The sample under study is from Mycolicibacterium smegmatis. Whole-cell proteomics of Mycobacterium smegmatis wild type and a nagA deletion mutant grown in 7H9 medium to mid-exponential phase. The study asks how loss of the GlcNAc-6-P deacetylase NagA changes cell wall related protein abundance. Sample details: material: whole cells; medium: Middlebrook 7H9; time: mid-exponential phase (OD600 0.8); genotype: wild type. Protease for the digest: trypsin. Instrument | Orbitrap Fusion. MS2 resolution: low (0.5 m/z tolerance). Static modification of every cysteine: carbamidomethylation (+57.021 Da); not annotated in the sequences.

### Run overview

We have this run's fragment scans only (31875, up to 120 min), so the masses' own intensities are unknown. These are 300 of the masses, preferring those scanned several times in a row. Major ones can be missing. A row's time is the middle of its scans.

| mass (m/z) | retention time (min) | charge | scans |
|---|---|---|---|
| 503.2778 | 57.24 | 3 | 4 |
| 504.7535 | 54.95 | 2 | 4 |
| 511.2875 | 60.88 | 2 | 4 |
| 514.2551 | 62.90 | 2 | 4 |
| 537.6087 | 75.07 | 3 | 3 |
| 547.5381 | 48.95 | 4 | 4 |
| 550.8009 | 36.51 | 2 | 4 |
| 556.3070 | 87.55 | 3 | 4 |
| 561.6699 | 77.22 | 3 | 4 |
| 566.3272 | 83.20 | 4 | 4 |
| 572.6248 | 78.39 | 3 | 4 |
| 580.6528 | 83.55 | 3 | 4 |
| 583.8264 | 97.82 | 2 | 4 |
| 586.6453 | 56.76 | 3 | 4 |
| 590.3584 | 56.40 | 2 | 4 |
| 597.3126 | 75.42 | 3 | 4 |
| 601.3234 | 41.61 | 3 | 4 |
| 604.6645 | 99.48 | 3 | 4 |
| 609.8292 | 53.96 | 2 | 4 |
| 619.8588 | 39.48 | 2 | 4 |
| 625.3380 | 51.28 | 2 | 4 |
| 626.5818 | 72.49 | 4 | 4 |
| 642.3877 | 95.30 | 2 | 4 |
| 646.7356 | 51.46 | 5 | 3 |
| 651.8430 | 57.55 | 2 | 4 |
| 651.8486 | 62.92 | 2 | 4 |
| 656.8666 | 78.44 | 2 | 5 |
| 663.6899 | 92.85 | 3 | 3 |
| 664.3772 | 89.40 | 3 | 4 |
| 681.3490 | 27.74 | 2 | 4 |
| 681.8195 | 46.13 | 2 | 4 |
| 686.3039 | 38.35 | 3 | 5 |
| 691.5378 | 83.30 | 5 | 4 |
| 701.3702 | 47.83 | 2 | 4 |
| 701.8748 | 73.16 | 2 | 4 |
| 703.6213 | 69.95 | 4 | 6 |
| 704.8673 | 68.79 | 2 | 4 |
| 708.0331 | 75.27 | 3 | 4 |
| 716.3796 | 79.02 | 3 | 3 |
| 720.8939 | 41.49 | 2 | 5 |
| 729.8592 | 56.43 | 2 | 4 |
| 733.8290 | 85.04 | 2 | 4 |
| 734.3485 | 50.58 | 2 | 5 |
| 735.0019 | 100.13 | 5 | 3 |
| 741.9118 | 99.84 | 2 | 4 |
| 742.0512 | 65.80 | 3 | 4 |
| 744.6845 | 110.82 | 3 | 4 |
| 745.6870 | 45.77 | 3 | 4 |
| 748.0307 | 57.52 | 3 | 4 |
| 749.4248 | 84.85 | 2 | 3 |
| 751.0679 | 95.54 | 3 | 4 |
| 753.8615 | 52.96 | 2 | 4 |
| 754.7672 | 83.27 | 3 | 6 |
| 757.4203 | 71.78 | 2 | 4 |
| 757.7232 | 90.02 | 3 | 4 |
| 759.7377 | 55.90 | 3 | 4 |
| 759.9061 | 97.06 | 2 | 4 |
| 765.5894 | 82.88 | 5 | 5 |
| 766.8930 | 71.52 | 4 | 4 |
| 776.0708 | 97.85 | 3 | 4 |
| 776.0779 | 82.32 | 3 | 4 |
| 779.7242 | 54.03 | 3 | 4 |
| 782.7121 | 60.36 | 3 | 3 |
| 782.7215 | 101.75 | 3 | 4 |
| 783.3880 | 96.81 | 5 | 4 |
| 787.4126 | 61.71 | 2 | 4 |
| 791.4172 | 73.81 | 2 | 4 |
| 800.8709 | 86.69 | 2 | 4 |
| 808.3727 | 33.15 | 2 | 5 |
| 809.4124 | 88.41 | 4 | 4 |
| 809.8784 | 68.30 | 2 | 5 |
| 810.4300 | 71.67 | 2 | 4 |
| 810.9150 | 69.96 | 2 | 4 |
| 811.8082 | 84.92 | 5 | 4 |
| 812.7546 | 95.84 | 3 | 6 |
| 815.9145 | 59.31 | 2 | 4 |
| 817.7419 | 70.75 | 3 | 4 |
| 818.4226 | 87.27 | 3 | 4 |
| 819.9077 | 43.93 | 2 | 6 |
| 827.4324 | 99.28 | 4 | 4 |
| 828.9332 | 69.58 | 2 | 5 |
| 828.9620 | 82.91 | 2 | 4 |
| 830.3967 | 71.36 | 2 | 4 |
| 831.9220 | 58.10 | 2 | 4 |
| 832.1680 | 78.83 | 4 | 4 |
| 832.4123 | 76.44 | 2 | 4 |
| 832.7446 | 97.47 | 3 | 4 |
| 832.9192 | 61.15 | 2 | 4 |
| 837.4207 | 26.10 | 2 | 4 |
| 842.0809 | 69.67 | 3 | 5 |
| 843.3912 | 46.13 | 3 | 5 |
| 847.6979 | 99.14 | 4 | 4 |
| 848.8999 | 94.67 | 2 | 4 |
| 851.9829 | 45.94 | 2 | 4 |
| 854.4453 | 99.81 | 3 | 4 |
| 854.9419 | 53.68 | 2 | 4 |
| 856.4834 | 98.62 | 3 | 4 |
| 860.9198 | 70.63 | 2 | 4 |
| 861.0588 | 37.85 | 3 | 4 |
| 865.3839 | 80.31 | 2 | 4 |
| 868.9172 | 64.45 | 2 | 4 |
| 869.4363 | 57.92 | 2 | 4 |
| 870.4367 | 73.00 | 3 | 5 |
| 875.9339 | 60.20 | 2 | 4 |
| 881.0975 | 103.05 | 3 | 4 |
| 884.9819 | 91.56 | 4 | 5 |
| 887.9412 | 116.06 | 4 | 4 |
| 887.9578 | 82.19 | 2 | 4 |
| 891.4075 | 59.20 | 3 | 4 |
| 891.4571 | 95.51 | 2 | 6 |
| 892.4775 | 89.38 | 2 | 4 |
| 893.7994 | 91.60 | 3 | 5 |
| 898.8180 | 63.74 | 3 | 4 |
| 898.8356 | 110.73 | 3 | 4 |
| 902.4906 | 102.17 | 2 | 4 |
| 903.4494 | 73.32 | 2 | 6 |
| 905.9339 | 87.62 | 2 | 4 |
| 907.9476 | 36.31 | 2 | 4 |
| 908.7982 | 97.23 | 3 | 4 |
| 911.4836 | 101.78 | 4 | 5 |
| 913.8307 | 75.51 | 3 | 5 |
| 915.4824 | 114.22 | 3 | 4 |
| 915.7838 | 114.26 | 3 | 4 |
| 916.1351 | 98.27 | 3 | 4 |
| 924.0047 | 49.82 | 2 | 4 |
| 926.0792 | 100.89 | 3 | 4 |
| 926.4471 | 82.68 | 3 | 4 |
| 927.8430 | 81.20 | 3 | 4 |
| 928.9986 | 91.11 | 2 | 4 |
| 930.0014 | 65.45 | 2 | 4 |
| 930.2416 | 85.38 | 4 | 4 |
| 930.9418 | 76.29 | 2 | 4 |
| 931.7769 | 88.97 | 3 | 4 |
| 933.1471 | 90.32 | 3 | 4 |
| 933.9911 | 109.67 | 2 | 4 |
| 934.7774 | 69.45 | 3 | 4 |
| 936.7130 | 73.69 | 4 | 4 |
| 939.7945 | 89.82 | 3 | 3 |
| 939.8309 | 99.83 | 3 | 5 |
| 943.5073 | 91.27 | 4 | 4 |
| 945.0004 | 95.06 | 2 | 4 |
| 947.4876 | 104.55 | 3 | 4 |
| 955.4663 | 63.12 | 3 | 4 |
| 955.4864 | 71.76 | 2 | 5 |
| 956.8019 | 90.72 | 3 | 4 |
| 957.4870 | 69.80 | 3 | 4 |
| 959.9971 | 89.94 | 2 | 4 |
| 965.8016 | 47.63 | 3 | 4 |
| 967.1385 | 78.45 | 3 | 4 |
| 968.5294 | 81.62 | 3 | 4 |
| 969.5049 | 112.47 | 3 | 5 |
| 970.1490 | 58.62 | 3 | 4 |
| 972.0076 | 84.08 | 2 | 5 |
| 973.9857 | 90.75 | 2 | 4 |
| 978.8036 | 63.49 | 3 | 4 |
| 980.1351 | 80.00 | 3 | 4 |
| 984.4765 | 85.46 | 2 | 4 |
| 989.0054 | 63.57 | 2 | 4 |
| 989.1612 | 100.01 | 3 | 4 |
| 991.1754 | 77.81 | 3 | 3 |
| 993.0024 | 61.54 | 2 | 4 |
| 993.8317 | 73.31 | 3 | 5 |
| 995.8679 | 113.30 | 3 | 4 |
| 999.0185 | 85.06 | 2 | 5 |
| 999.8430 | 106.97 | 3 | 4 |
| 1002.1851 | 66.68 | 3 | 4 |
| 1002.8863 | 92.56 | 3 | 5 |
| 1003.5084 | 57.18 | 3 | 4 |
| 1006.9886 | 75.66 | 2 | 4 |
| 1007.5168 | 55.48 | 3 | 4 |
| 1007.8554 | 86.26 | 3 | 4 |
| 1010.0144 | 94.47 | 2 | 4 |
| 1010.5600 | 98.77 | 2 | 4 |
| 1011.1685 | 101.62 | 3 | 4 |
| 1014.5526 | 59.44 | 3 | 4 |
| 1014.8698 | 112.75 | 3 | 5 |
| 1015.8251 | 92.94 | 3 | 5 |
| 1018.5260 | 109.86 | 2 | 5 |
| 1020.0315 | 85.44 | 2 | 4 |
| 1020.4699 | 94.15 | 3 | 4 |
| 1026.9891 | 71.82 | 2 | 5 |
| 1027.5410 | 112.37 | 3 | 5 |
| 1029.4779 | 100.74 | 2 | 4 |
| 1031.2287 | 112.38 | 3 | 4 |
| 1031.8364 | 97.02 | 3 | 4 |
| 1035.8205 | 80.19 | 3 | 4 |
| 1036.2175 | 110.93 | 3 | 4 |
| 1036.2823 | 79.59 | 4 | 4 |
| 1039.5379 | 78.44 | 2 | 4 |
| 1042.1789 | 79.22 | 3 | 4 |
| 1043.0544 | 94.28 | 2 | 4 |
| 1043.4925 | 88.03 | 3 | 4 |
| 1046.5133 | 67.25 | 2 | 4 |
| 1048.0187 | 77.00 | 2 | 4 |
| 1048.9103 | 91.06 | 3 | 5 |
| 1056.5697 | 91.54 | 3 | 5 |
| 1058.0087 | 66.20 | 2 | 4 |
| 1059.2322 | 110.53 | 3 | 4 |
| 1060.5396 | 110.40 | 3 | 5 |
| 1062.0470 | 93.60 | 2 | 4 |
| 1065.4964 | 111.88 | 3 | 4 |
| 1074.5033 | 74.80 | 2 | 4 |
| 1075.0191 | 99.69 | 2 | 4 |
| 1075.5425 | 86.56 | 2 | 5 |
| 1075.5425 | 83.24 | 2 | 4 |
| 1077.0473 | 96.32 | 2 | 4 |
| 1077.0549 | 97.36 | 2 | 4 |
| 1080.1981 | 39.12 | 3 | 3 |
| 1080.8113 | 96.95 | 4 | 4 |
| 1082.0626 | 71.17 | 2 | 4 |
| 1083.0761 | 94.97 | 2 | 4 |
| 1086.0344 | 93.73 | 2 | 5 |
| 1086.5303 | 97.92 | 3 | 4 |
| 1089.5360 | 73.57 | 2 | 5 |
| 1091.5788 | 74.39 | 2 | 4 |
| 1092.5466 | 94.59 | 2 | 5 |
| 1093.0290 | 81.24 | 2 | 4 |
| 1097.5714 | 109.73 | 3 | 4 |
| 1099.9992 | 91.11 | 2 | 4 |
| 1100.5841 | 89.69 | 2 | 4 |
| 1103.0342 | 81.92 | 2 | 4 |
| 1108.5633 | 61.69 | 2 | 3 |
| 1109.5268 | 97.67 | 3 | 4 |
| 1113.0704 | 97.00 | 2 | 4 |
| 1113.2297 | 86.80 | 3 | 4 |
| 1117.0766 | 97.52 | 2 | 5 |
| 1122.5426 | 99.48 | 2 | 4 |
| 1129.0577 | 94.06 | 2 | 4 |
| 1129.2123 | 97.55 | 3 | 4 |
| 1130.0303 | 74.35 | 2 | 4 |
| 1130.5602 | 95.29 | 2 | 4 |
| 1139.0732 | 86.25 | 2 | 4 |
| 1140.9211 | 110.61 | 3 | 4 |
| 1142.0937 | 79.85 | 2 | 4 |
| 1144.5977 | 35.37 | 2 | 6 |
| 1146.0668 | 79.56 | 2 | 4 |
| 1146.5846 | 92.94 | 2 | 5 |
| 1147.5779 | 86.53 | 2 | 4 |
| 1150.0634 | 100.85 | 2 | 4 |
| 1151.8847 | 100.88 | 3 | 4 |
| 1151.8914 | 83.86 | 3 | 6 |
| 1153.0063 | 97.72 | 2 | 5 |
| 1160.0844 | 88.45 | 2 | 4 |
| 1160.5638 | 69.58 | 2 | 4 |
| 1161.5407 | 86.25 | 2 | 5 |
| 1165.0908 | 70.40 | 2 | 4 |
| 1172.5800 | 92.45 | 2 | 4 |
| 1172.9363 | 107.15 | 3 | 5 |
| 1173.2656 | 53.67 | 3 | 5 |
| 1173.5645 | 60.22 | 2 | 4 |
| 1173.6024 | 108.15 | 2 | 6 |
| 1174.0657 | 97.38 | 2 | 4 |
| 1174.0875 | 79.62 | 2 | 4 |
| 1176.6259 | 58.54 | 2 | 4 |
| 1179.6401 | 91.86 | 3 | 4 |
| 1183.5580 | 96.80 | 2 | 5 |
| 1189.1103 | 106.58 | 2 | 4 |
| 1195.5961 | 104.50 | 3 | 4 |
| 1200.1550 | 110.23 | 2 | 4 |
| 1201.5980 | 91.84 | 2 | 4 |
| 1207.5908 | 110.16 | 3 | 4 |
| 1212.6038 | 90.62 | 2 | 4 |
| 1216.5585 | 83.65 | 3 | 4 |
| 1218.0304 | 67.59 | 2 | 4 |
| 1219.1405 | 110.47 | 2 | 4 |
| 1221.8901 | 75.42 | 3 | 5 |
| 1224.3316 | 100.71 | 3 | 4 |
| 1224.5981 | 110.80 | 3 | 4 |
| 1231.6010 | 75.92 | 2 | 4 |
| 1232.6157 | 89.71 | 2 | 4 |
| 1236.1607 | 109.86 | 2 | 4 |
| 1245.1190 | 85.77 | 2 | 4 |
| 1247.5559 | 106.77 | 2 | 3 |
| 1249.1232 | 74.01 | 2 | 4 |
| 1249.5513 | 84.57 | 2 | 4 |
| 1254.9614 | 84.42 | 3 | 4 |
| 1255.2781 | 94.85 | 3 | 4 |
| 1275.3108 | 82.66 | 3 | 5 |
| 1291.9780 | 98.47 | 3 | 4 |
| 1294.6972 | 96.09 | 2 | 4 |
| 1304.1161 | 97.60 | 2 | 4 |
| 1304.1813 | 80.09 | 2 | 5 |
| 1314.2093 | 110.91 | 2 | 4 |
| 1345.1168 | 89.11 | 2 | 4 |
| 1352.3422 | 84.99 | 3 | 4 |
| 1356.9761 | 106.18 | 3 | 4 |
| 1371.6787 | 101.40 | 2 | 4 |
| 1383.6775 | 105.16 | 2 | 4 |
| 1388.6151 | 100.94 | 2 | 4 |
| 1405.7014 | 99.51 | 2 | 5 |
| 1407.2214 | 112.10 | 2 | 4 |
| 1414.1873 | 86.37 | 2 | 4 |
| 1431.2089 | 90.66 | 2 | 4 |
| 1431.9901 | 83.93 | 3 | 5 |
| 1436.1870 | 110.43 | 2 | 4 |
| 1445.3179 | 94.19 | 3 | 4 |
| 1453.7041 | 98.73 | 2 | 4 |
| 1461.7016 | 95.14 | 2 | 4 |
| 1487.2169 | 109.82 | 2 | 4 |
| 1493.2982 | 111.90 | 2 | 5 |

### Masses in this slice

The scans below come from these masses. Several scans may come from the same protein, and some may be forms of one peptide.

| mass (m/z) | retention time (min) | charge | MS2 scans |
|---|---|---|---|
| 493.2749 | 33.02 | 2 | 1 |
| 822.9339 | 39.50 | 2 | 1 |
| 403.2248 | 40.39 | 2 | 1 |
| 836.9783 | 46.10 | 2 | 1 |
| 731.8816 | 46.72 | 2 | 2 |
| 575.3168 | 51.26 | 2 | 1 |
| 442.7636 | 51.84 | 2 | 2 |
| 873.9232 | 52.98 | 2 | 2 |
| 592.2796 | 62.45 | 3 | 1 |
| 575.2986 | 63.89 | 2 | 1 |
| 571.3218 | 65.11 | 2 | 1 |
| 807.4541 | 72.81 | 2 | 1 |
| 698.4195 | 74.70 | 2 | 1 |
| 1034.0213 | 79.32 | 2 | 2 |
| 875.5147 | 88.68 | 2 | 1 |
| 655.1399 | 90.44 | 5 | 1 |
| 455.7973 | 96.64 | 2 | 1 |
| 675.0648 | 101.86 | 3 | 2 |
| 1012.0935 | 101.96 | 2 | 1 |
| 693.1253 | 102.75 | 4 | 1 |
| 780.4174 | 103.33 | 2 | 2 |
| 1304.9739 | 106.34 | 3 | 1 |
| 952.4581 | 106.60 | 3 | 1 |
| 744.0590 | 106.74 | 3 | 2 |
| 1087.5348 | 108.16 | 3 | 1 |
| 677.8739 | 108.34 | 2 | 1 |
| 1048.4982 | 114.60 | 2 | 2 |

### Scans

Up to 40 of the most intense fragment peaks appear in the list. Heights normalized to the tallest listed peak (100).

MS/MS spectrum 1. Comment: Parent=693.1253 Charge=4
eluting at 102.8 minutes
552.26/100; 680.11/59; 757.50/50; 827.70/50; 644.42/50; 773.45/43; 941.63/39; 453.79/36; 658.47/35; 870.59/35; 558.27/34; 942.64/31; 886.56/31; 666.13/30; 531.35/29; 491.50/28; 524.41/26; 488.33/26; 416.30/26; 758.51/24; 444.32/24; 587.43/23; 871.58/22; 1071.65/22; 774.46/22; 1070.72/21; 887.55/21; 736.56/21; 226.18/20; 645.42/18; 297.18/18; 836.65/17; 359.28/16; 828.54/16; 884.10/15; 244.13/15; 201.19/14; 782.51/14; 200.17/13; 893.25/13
Proposed peptides:
* AQYHAALAHGSNHLVTLVLDAVEALR (99%)
From: Conserved alanine and leucine rich protein (MSMEI_5939, I7GA12)
Peak assignments:
359.28	y3 +ALR
488.33	y4 +E
587.43	y5 +V
658.47	y6 +A
773.45	y7 +D
886.56	y8 +L
757.50	y22+++
200.17	b2 +AQ
680.11	b13++
453.79	b13+++
736.56	b14++ +L
491.50	b14+++
524.41	b15+++ +V
836.65	b16++ +T
558.27	b16+++
893.25	b17++ +L
827.70	b16-H2O++
884.10	b17-H2O++
774.46	y7 isotope
887.55	y8 isotope

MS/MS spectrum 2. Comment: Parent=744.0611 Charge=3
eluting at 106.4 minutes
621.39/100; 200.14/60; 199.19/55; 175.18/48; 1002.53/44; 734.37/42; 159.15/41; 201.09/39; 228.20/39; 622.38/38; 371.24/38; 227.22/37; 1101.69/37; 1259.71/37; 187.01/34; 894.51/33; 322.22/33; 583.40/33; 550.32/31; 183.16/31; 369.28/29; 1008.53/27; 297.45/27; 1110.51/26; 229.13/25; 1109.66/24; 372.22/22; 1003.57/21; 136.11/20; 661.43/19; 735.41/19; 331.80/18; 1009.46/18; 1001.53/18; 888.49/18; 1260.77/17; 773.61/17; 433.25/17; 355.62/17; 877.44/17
Proposed peptides:
* LLLLGHAFDELNCIAVEFR (99%)
From: GCN5-related N-acetyltransferase (MSMEI_5462, I7G8B8)
Peak assignments:
175.18	y1 +R
322.22	y2 +F
550.32	y4 +VE
621.39	y5 +A
734.37	y6 +I
894.51	y7 +C
1008.53	y8 +N
1002.53	y17++
227.22	b2 +LL
1109.66	b10
877.44	y7-NH3
199.19	a2
433.25	y3-H2O or b8++
622.38	y5 isotope
735.41	y6 isotope
1009.46	y8 isotope

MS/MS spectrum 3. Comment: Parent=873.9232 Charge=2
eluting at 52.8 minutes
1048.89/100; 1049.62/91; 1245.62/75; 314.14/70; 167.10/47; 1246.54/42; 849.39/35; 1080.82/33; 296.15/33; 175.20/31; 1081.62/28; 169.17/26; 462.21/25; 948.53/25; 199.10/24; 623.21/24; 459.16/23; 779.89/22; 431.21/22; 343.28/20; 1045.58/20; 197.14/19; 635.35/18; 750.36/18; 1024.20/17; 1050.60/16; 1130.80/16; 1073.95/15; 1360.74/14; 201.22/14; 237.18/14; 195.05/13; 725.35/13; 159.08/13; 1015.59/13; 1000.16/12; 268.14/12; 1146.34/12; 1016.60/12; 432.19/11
Proposed peptides:
* STPTDPVTVVDTETER (99%)
From: inositol-phosphate phosphatase (suhB, I7FCA6)
Peak assignments:
175.20	y1 +R
635.35	y5
750.36	y6 +D
849.39	y7 +V
948.53	y8 +V
1049.62	y9 +T
1245.62	y11 +PV
1360.74	y12 +D
779.89	y14++ +PT
268.14	b3-H2O
1050.60	y9 isotope
1246.54	y11 isotope

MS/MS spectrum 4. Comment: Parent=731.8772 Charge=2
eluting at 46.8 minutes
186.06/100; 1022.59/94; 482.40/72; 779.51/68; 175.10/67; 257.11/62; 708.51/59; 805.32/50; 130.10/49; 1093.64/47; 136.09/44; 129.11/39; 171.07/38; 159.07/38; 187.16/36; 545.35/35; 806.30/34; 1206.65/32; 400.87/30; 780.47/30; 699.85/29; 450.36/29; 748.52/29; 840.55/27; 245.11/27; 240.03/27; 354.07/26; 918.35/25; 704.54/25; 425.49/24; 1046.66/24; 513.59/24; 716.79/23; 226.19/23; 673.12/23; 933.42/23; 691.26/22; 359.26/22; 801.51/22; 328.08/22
Proposed peptides:
* IGVM[Oxidation]LQGGGGYPAAR (90%)
From: ABC transporter ATP-binding protein (MSMEI_3040, I7GAI5)
Peak assignments:
175.10	y1 +R
691.26	y7
748.52	y8 +G
805.32	y9 +G
933.42	y10 +Q
1046.66	y11 +L
171.07	b2 +IG
801.51	a9
136.09	Y immonium
806.30	y9 isotope

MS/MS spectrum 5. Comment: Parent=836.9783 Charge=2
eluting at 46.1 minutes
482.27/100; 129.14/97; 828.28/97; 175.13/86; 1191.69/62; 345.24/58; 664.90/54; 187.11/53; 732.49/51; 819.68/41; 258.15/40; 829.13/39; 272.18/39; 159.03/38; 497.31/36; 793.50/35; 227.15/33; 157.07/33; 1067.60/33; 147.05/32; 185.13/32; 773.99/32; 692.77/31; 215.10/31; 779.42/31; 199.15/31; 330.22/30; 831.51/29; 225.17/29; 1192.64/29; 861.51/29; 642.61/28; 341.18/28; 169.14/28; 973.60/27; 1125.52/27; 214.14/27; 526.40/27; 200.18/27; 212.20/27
Proposed peptides:
* RLPDTAILPVHDVAR (90%)
From: Conserved alanine and leucine rich protein (MSMEI_5939, I7GA12)
Peak assignments:
175.13	y1 +R
345.24	y3 +VA
793.50	y7
1191.69	y11
482.27	b4
664.90	b12++
157.07	y1-H2O
129.14	a1
828.28	parent-H2O++
1192.64	y11 isotope

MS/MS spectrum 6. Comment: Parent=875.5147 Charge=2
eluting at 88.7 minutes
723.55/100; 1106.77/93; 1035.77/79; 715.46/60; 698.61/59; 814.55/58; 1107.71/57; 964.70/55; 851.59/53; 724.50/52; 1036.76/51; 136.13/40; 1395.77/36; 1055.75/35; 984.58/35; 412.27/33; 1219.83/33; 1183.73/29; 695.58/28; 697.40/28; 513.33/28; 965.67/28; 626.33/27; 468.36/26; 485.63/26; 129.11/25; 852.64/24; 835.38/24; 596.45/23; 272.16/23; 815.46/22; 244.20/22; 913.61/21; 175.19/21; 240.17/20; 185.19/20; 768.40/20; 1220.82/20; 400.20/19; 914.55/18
Proposed peptides:
* GTVGDTLAALQPLLRPK (99%)
From: Pyruvate dehydrogenase [ubiquinone] (poxB, A0QUP4)
Peak assignments:
244.20	y2 +PK
400.20	y3 +R
723.55	y6 +PLL
851.59	y7 +Q
964.70	y8 +L
1035.77	y9 +A
1106.77	y10 +A
1219.83	y11 +L
715.46	b8
129.11	y1-H2O
240.17	b3-H2O
412.27	b5-H2O
626.33	b7-H2O
697.40	b8-H2O
768.40	b9-H2O
513.33	b6-H2O or y4
724.50	y6 isotope
852.64	y7 isotope
965.67	y8 isotope
1036.76	y9 isotope
1107.71	y10 isotope
1220.82	y11 isotope

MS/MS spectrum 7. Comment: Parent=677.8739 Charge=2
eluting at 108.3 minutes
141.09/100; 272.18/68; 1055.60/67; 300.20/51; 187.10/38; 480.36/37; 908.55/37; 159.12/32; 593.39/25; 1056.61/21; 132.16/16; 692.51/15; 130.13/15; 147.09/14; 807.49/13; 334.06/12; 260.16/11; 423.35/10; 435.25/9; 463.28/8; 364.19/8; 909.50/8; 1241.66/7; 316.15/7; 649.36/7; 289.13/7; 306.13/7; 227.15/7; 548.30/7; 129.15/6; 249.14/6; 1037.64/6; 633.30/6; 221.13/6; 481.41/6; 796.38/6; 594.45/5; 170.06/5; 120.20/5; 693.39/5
Proposed peptides:
* LWFTDVLGYLK (99%)
From: Glutamine synthetase (glnA, A0R083)
Peak assignments:
147.09	y1 +K
260.16	y2 +L
423.35	y3 +Y
480.36	y4 +G
593.39	y5 +L
692.51	y6 +V
807.49	y7 +D
908.55	y8 +T
1055.60	y9 +F
1241.66	y10 +W
300.20	b2 +LW
548.30	b4 +FT
129.15	y1-H2O
130.13	y1-NH3
463.28	y4-NH3
1037.64	y9-H2O
272.18	a2
120.20	F immonium
159.12	W immonium
481.41	y4 isotope
594.45	y5 isotope
693.39	y6 isotope
909.50	y8 isotope
1056.61	y9 isotope

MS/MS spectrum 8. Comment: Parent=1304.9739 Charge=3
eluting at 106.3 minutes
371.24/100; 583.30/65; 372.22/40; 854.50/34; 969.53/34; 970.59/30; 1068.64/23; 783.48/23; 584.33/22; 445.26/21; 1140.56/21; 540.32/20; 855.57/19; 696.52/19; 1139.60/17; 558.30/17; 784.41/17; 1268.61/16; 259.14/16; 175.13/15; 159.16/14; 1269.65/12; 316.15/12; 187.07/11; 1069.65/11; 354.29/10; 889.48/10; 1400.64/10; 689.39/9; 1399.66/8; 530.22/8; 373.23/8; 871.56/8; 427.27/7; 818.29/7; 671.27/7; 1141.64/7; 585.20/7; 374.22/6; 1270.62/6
Proposed peptides:
* LEAGAQQISAGDYGVALPVVSRDEFGDLTVAFNEMSR (60%)
From: Cyclase (Adenylyl-or guanylyl-)(Adenylate-or guanylate-) (MSMEI_3497, I7FER5), if the peptide is right
Peak assignments:
175.13	y1 +R
854.50	y7
371.24	b4
969.53	b10
871.56	b18++
1140.56	b23-H2O++
783.48	y6 or a8
855.57	y7 isotope

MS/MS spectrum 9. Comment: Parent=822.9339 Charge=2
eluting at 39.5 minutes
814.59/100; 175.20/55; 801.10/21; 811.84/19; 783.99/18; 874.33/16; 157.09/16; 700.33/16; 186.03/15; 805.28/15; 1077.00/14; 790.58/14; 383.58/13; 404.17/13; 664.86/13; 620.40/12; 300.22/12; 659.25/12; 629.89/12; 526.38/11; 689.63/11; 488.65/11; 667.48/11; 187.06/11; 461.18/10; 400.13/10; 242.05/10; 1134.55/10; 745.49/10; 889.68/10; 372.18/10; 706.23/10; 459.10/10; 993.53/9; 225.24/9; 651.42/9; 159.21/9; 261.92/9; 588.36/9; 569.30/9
Proposed peptides:
* RLEIGHTWYTAAAR (99%)
From: GCN5-related N-acetyltransferase (MSMEI_5462, I7G8B8)
Peak assignments:
175.20	y1 +R
569.30	b5
706.23	b6 +H
993.53	b8 +TW
664.86	b11++ +YTA
157.09	y1-H2O
300.22	y3-NH3
242.05	a2
159.21	W immonium

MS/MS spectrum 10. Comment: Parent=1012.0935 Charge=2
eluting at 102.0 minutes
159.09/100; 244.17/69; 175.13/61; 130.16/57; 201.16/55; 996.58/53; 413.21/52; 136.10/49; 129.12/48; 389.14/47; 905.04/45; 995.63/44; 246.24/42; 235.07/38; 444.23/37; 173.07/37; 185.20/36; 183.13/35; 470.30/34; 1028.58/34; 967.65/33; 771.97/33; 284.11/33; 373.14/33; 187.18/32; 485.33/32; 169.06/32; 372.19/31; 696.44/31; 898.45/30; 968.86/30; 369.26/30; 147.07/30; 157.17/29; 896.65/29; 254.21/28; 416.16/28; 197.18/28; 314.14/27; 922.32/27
Proposed peptides:
* RAELLLLSVPDAELSGLVK (90%)
From: Conserved alanine and leucine rich protein (MSMEI_5939, I7GA12)
Peak assignments:
147.07	y1 +K
246.24	y2 +V
416.16	y4 +GL
1028.58	y10
898.45	y17++
470.30	b4
696.44	b6 +LL
896.65	b8 +LS
995.63	b9 +V
129.12	a1 or y1-H2O

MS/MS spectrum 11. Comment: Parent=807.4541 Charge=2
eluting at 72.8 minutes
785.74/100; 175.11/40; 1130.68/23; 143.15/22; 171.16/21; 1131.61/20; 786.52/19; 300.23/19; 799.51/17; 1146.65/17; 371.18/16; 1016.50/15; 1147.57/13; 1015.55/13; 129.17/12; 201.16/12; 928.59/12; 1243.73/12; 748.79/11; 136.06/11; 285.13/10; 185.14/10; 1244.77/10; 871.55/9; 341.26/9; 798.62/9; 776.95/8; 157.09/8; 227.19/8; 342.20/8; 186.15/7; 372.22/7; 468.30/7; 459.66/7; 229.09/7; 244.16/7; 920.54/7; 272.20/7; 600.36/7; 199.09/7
Proposed peptides:
* TPIRPEYLAGLIDR (90%)
From: Pyruvate dehydrogenase [ubiquinone] (poxB, A0QUP4)
Peak assignments:
175.11	y1 +R
920.54	y8
1146.65	y10 +PE
199.09	b2 +TP
468.30	b4 +IR
157.09	y1-H2O
272.20	y2-H2O
171.16	a2
798.62	parent-H2O++
136.06	Y immonium
1147.57	y10 isotope

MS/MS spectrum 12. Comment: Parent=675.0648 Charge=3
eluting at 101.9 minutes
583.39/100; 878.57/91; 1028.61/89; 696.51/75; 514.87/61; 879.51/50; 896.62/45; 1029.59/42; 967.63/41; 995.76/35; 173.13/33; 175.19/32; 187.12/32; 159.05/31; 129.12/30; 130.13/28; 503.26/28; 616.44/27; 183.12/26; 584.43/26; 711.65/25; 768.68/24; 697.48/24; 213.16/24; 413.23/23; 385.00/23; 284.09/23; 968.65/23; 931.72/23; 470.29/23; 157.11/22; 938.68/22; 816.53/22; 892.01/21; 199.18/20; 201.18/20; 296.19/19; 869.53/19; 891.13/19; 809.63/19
Same neutral mass as scan 10, in a different charge state and at about the same time. The peaks in common include scan 10's b4, b6, b8, b9 and y10.
Proposed peptides:
* RAELLLLSVPDAELSGLVK (99%)
From: Conserved alanine and leucine rich protein (MSMEI_5939, I7GA12)
Peak assignments:
503.26	y5
616.44	y6 +L
816.53	y8 +AE
1028.61	y10 +PD
514.87	y10++
470.29	b4
583.39	b5 +L
696.51	b6 +L
809.63	b7 +L
896.62	b8 +S
995.76	b9 +V
768.68	y15-H2O++
878.57	b8-H2O
129.12	a1 or y1-H2O
584.43	b5 isotope
697.48	b6 isotope
879.51	b8-H2O isotope
1029.59	y10 isotope

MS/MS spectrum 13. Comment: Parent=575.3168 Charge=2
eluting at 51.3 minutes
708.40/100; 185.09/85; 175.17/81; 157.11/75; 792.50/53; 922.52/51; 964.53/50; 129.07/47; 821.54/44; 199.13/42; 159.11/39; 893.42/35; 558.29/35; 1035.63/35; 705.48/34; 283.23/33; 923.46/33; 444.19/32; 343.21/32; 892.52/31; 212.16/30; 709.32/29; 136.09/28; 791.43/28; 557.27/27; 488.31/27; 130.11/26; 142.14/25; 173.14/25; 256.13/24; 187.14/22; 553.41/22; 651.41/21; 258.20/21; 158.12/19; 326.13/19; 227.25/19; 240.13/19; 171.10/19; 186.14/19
Proposed peptides:
* VGTALGYALER (99%)
From: Conserved alanine and leucine rich protein (MSMEI_5939, I7GA12)
Peak assignments:
175.17	y1 +R
488.31	y4 +ALE
651.41	y5 +Y
326.13	y5++
708.40	y6 +G
821.54	y7 +L
892.52	y8 +A
157.11	b2 +VG
258.20	b3 +T
240.13	b3-H2O
129.07	a2
136.09	Y immonium
709.32	y6 isotope

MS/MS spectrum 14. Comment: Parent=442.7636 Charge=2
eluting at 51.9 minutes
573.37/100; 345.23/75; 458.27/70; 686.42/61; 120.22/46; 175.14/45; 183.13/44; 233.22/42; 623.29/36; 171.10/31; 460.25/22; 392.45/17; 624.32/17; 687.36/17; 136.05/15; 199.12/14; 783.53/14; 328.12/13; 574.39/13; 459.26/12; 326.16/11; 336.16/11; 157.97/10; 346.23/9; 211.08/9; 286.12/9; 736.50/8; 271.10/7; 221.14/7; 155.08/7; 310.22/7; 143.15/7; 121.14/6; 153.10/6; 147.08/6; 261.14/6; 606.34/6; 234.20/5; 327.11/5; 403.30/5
Proposed peptides:
* TPIDLGLR (99%)
From: Pyruvate dehydrogenase [ubiquinone] (poxB, A0QUP4)
Peak assignments:
175.14	y1 +R
345.23	y3 +GL
458.27	y4 +L
573.37	y5 +D
686.42	y6 +I
783.53	y7 +P
392.45	y7++
199.12	b2 +TP
271.10	y2-NH3
328.12	y3-NH3
171.10	a2
459.26	y4 isotope
574.39	y5 isotope
687.36	y6 isotope

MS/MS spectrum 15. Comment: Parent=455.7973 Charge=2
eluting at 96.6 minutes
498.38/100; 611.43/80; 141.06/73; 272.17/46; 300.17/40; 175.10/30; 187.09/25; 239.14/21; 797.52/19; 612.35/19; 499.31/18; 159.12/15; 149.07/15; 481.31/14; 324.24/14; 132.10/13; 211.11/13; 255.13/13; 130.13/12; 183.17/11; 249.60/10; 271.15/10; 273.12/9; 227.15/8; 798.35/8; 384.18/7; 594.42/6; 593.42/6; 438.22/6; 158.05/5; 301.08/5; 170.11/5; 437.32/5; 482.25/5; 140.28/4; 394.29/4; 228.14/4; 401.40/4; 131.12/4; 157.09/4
Proposed peptides:
* LWLPLLR (99%)
From: RecBCD enzyme subunit RecC (recC, A0QS30)
Peak assignments:
175.10	y1 +R
401.40	y3 +LL
498.38	y4 +P
249.60	y4++
611.43	y5 +L
797.52	y6 +W
300.17	b2 +LW
157.09	y1-H2O
158.05	y1-NH3
271.15	y2-NH3
384.18	y3-NH3
481.31	y4-NH3
593.42	y5-H2O
594.42	y5-NH3
272.17	a2
159.12	W immonium
482.25	y4-NH3 isotope
499.31	y4 isotope
612.35	y5 isotope
798.35	y6 isotope

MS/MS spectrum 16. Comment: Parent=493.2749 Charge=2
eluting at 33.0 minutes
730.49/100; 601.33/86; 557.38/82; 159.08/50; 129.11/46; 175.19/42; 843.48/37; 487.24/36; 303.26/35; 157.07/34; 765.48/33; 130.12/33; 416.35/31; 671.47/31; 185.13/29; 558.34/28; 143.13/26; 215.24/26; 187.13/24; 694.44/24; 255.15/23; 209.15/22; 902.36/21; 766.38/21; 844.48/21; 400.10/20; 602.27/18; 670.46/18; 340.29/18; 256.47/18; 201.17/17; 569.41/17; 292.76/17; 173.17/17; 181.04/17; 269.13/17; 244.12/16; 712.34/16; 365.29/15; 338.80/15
Proposed peptides:
* AALENALQR (99%)
From: Conserved alanine and leucine rich protein (MSMEI_5939, I7GA12)
Peak assignments:
175.19	y1 +R
303.26	y2 +Q
416.35	y3 +L
487.24	y4 +A
244.12	y4++
601.33	y5 +N
730.49	y6 +E
843.48	y7 +L
143.13	b2 +AA
157.07	y1-H2O
602.27	y5 isotope
844.48	y7 isotope

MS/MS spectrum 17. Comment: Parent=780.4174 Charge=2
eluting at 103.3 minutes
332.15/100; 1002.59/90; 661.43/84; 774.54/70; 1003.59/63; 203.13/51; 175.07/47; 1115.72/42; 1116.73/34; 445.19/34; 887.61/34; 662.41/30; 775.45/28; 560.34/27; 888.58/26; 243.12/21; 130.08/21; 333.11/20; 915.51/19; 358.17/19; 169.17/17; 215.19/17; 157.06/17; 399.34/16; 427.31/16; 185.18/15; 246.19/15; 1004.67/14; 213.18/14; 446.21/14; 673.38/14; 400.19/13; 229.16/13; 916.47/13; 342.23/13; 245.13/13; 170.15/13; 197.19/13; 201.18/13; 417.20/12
Proposed peptides:
* SDELLDLITTNVAR (99%)
From: Pyruvate dehydrogenase [ubiquinone] (poxB, A0QUP4)
Peak assignments:
246.19	y2 +AR
560.34	y5 +TNV
661.43	y6 +T
774.54	y7 +I
887.61	y8 +L
1002.59	y9 +D
1115.72	y10 +L
203.13	b2 +SD
332.15	b3 +E
445.19	b4 +L
673.38	b6 +LD
157.06	y1-H2O
229.16	y2-NH3
185.18	b2-H2O
427.31	b4-H2O
417.20	a4
175.07	a2 or y1
446.21	b4 isotope
662.41	y6 isotope
775.45	y7 isotope
1003.59	y9 isotope
1116.73	y10 isotope

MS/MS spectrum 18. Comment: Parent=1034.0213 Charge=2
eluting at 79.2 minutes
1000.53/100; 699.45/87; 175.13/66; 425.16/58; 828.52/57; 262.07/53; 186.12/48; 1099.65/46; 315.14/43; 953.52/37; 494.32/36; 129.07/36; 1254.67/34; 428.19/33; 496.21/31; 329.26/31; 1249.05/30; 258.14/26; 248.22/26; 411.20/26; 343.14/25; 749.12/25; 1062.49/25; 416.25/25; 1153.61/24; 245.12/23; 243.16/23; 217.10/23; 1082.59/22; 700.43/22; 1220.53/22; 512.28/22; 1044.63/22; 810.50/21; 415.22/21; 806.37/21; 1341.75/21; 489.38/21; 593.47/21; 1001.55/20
Proposed peptides:
* GQELLGQELVGDEPGGLAER (90%)
From: Conserved alanine and leucine rich protein (MSMEI_5939, I7GA12)
Peak assignments:
175.13	y1 +R
699.45	y7
828.52	y8 +E
1000.53	y10 +GD
1099.65	y11 +V
1341.75	y13 +EL
186.12	b2 +GQ
315.14	b3 +E
428.19	b4 +L
810.50	y8-H2O
1082.59	y11-NH3
411.20	b4-NH3
700.43	y7 isotope
1001.55	y10 isotope

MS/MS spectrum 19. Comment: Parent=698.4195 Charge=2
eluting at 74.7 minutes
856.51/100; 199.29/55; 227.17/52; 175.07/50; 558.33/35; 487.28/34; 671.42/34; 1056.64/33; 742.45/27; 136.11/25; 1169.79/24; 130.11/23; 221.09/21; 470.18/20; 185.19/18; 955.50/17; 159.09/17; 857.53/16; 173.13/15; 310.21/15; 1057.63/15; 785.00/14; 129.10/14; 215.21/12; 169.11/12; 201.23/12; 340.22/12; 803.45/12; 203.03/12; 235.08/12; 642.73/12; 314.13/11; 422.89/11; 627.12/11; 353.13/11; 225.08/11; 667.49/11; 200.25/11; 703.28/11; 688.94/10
Proposed peptides:
* LLLTVNALAPQSR (99%)
From: 4-coumarate CoA ligase (MSMEI_2300, I7FB52)
Peak assignments:
175.07	y1 +R
487.28	y4 +PQS
558.33	y5 +A
671.42	y6 +L
742.45	y7 +A
856.51	y8 +N
955.50	y9 +V
1056.64	y10 +T
1169.79	y11 +L
227.17	b2 +LL
340.22	b3 +L
470.18	y4-NH3
199.29	a2
857.53	y8 isotope
1057.63	y10 isotope

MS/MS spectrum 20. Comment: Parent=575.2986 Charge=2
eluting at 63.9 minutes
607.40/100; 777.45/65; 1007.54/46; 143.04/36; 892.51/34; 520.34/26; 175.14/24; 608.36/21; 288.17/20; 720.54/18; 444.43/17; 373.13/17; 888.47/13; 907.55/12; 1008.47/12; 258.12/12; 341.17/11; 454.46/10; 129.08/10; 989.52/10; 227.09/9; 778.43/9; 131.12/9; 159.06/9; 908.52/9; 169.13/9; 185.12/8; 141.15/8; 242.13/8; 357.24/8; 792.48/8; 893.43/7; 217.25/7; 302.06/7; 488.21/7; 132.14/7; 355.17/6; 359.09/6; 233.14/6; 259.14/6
Proposed peptides:
* AADDGLSFVVR (99%)
From: GCN5-related N-acetyltransferase (MSMEI_5462, I7G8B8)
Peak assignments:
175.14	y1 +R
520.34	y4 +FVV
607.40	y5 +S
720.54	y6 +L
777.45	y7 +G
892.51	y8 +D
1007.54	y9 +D
143.04	b2 +AA
258.12	b3 +D
373.13	b4 +D
989.52	y9-H2O
355.17	b4-H2O
608.36	y5 isotope
778.43	y7 isotope
893.43	y8 isotope
1008.47	y9 isotope

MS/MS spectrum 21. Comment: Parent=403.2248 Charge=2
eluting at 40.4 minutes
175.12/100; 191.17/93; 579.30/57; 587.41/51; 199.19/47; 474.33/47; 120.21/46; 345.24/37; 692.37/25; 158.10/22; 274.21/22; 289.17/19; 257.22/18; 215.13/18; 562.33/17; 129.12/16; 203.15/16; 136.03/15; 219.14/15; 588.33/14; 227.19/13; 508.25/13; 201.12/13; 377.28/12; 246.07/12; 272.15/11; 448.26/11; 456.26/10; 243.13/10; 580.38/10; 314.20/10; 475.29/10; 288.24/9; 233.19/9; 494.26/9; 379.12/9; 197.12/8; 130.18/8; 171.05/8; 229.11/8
Proposed peptides:
* ILAMAMR (99%)
From: Pyruvate dehydrogenase [ubiquinone] (poxB, A0QUP4)
Peak assignments:
175.12	y1 +R
377.28	y3 +AM
508.25	y4 +M
579.30	y5 +A
692.37	y6 +L
227.19	b2 +IL
158.10	y1-NH3
288.24	y2-H2O
289.17	y2-NH3
199.19	a2
580.38	y5 isotope

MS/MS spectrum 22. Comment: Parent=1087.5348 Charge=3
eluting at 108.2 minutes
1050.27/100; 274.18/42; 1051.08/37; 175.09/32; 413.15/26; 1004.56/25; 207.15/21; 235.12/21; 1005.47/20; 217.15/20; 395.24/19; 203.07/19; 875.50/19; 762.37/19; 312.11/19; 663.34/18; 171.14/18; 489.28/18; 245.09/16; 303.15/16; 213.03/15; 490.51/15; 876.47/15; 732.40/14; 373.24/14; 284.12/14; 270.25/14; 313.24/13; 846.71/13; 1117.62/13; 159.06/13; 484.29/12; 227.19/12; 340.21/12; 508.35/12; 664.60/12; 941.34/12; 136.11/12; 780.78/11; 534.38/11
Proposed peptides:
* SFASPFPDVTIPPVSVHDFLFAGLDDADAGR (60%)
From: 4-coumarate CoA ligase (MSMEI_2300, I7FB52), if the peptide is right
Peak assignments:
175.09	y1 +R
303.15	y3 +AG
489.28	y5 +AD
245.09	y5++
1050.27	y20++
875.50	y25+++
235.12	b2 +SF
217.15	b2-H2O
207.15	a2

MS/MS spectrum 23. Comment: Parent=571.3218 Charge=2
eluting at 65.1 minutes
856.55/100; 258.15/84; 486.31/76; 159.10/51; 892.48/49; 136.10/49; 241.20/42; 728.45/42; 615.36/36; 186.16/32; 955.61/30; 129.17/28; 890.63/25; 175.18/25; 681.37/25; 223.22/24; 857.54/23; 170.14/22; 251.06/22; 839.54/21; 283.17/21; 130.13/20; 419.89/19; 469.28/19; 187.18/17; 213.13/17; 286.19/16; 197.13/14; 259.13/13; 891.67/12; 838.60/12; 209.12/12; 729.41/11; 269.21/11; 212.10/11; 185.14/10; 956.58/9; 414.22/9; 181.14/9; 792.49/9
Proposed peptides:
* WVQLEPLTR (99%)
From: GCN5-related N-acetyltransferase (MSMEI_5462, I7G8B8)
Peak assignments:
175.18	y1 +R
486.31	y4 +PLT
615.36	y5 +E
728.45	y6 +L
856.55	y7 +Q
955.61	y8 +V
286.19	b2 +WV
414.22	b3 +Q
839.54	y7-NH3
419.89	y7-H2O++
258.15	a2
469.28	y4-NH3 or y8-H2O++
838.60	y7-H2O or a7
729.41	y6 isotope
857.54	y7 isotope
956.58	y8 isotope

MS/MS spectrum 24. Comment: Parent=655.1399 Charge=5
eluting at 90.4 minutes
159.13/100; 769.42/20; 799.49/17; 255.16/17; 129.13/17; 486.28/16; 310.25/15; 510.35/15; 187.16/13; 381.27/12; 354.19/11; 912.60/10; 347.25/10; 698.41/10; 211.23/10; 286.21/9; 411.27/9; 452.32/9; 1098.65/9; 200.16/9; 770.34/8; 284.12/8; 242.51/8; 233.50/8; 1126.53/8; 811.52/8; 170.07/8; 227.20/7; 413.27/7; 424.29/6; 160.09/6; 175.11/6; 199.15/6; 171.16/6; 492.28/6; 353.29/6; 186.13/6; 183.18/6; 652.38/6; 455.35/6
Proposed peptides:
* RVTEPADLEDVLKEAFAHDGPAVIDVHTAR (90%)
From: Pyruvate dehydrogenase [ubiquinone] (poxB, A0QUP4)
Peak assignments:
175.11	y1 +R
347.25	y3 +TA
698.41	y6 +DVH
811.52	y7 +I
486.28	b4
769.42	b7 +PAD
1126.53	b10 +LED
129.13	a1
1098.65	a10
770.34	b7 isotope

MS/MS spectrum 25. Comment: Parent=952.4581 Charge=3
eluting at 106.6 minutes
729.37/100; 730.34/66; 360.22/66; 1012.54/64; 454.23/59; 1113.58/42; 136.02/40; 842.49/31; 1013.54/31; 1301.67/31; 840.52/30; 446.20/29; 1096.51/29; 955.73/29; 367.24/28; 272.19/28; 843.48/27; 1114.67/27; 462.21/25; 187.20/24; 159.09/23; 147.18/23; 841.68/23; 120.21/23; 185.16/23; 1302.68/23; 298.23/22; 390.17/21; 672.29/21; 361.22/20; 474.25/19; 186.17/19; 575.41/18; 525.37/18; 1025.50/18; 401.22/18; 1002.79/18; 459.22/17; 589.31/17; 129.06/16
Proposed peptides:
* GKEFIEYDNPFDVGMTGLLGFASGYK (99%)
From: Pyruvate dehydrogenase [ubiquinone] (poxB, A0QUP4)
Peak assignments:
147.18	y1 +K
367.24	y3 +GY
454.23	y4 +S
525.37	y5 +A
672.29	y6 +F
729.37	y7 +G
842.49	y8 +L
955.73	y9 +L
1012.54	y10 +G
1113.58	y11 +T
1301.67	y13 +GM
462.21	b4
575.41	b5 +I
1096.51	b9
129.06	y1-H2O
298.23	b3-NH3
120.21	F immonium
136.02	Y immonium
1013.54	y10 isotope
1114.67	y11 isotope
1302.68	y13 isotope

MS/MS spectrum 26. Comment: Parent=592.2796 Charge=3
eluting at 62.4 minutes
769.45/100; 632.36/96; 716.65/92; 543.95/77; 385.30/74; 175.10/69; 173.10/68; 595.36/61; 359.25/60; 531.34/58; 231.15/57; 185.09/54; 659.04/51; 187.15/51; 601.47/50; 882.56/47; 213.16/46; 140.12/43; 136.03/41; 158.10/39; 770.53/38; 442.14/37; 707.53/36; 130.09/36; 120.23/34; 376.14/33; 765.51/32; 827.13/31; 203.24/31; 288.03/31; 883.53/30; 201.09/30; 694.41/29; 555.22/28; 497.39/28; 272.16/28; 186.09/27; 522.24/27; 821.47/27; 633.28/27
Proposed peptides:
* ETIDDDGFLHTGDLAR (99%)
From: 4-coumarate CoA ligase (MSMEI_2300, I7FB52)
Peak assignments:
175.10	y1 +R
359.25	y3 +LA
531.34	y5 +GD
632.36	y6 +T
769.45	y7 +H
882.56	y8 +L
442.14	y8++
543.95	y10++ +GF
601.47	y11++ +D
659.04	y12++ +D
716.65	y13++ +D
231.15	b2 +ET
765.51	b14++
213.16	b2-H2O
203.24	a2
120.23	F immonium
633.28	y6 isotope
770.53	y7 isotope
883.53	y8 isotope

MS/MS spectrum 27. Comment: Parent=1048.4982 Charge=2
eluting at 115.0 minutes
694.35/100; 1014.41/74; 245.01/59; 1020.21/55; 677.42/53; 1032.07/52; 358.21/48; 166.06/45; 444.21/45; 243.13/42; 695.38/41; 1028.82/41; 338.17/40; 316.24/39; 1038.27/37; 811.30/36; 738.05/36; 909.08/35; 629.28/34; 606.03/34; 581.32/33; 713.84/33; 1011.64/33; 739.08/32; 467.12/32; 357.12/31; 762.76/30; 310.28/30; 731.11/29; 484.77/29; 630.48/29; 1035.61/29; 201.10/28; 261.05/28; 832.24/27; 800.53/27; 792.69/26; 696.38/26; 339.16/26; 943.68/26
Proposed peptides: not identified

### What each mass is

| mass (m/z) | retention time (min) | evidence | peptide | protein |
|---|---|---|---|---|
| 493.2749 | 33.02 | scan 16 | AALENALQR | Conserved alanine and leucine rich protein (I7GA12) |
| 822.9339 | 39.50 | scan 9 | RLEIGHTWYTAAAR | GCN5-related N-acetyltransferase (I7G8B8) |
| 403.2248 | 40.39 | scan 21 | ILAMAMR | poxB |
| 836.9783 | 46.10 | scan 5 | RLPDTAILPVHDVAR | Conserved alanine and leucine rich protein (I7GA12) |
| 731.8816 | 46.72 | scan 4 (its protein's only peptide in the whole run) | IGVM[Oxidation]LQGGGGYPAAR | ABC transporter ATP-binding protein (I7GAI5) (rests on one peptide) |
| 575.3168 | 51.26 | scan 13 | VGTALGYALER | Conserved alanine and leucine rich protein (I7GA12) |
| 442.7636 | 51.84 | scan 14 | TPIDLGLR | poxB |
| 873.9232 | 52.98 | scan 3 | STPTDPVTVVDTETER | suhB |
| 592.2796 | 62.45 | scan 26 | ETIDDDGFLHTGDLAR | 4-coumarate CoA ligase (I7FB52) |
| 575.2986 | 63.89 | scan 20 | AADDGLSFVVR | GCN5-related N-acetyltransferase (I7G8B8) |
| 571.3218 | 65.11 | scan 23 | WVQLEPLTR | GCN5-related N-acetyltransferase (I7G8B8) |
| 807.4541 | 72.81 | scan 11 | TPIRPEYLAGLIDR | poxB |
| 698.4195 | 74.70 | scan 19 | LLLTVNALAPQSR | 4-coumarate CoA ligase (I7FB52) |
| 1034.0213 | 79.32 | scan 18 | GQELLGQELVGDEPGGLAER | Conserved alanine and leucine rich protein (I7GA12) |
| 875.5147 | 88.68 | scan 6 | GTVGDTLAALQPLLRPK | poxB |
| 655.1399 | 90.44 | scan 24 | RVTEPADLEDVLKEAFAHDGPAVIDVHTAR | poxB |
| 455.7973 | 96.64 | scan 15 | LWLPLLR | recC |
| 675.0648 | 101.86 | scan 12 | RAELLLLSVPDAELSGLVK | Conserved alanine and leucine rich protein (I7GA12) |
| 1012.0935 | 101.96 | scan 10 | RAELLLLSVPDAELSGLVK | Conserved alanine and leucine rich protein (I7GA12) |
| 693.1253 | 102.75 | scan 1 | AQYHAALAHGSNHLVTLVLDAVEALR | Conserved alanine and leucine rich protein (I7GA12) |
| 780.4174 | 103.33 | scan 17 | SDELLDLITTNVAR | poxB |
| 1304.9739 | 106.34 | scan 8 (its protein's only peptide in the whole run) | LEAGAQQISAGDYGVALPVVSRDEFGDLTVAFNEMSR (uncertain) | Cyclase (Adenylyl-or guanylyl-)(Adenylate-or guanylate-) (I7FER5), if the peptide is right (rests on one peptide) |
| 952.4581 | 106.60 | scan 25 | GKEFIEYDNPFDVGMTGLLGFASGYK | poxB |
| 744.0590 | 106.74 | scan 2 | LLLLGHAFDELNCIAVEFR | GCN5-related N-acetyltransferase (I7G8B8) |
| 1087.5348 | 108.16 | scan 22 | SFASPFPDVTIPPVSVHDFLFAGLDDADAGR (uncertain) | 4-coumarate CoA ligase (I7FB52), if the peptide is right |
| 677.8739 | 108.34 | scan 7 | LWFTDVLGYLK | glnA |
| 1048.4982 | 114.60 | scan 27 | unassigned | - |

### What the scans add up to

- Scans 1, 5, 10, 12, 13, 16 and 18: 6 peptides of Conserved alanine and leucine rich protein (MSMEI_5939, I7GA12). These scans cover residues 30-40, 62-95, 188-213, 218-237 and 245-253 of its 315 residues.
- Scans 2, 9, 20 and 23: 4 peptides of GCN5-related N-acetyltransferase (MSMEI_5462, I7G8B8). These scans cover residues 15-23, 64-74, 95-108 and 118-136 of its 201 residues.
- Scans 6, 11, 14, 17, 21, 24 and 25: 7 peptides of Pyruvate dehydrogenase [ubiquinone] (poxB, A0QUP4). These scans cover residues 139-145, 234-259, 300-324, 355-368, 500-529 and 559-572 of its 576 residues.
- Scans 19 and 26: 2 peptides of 4-coumarate CoA ligase (MSMEI_2300, I7FB52). These scans cover residues 118-130 and 396-411 of its 524 residues. Scan 22 may belong here too.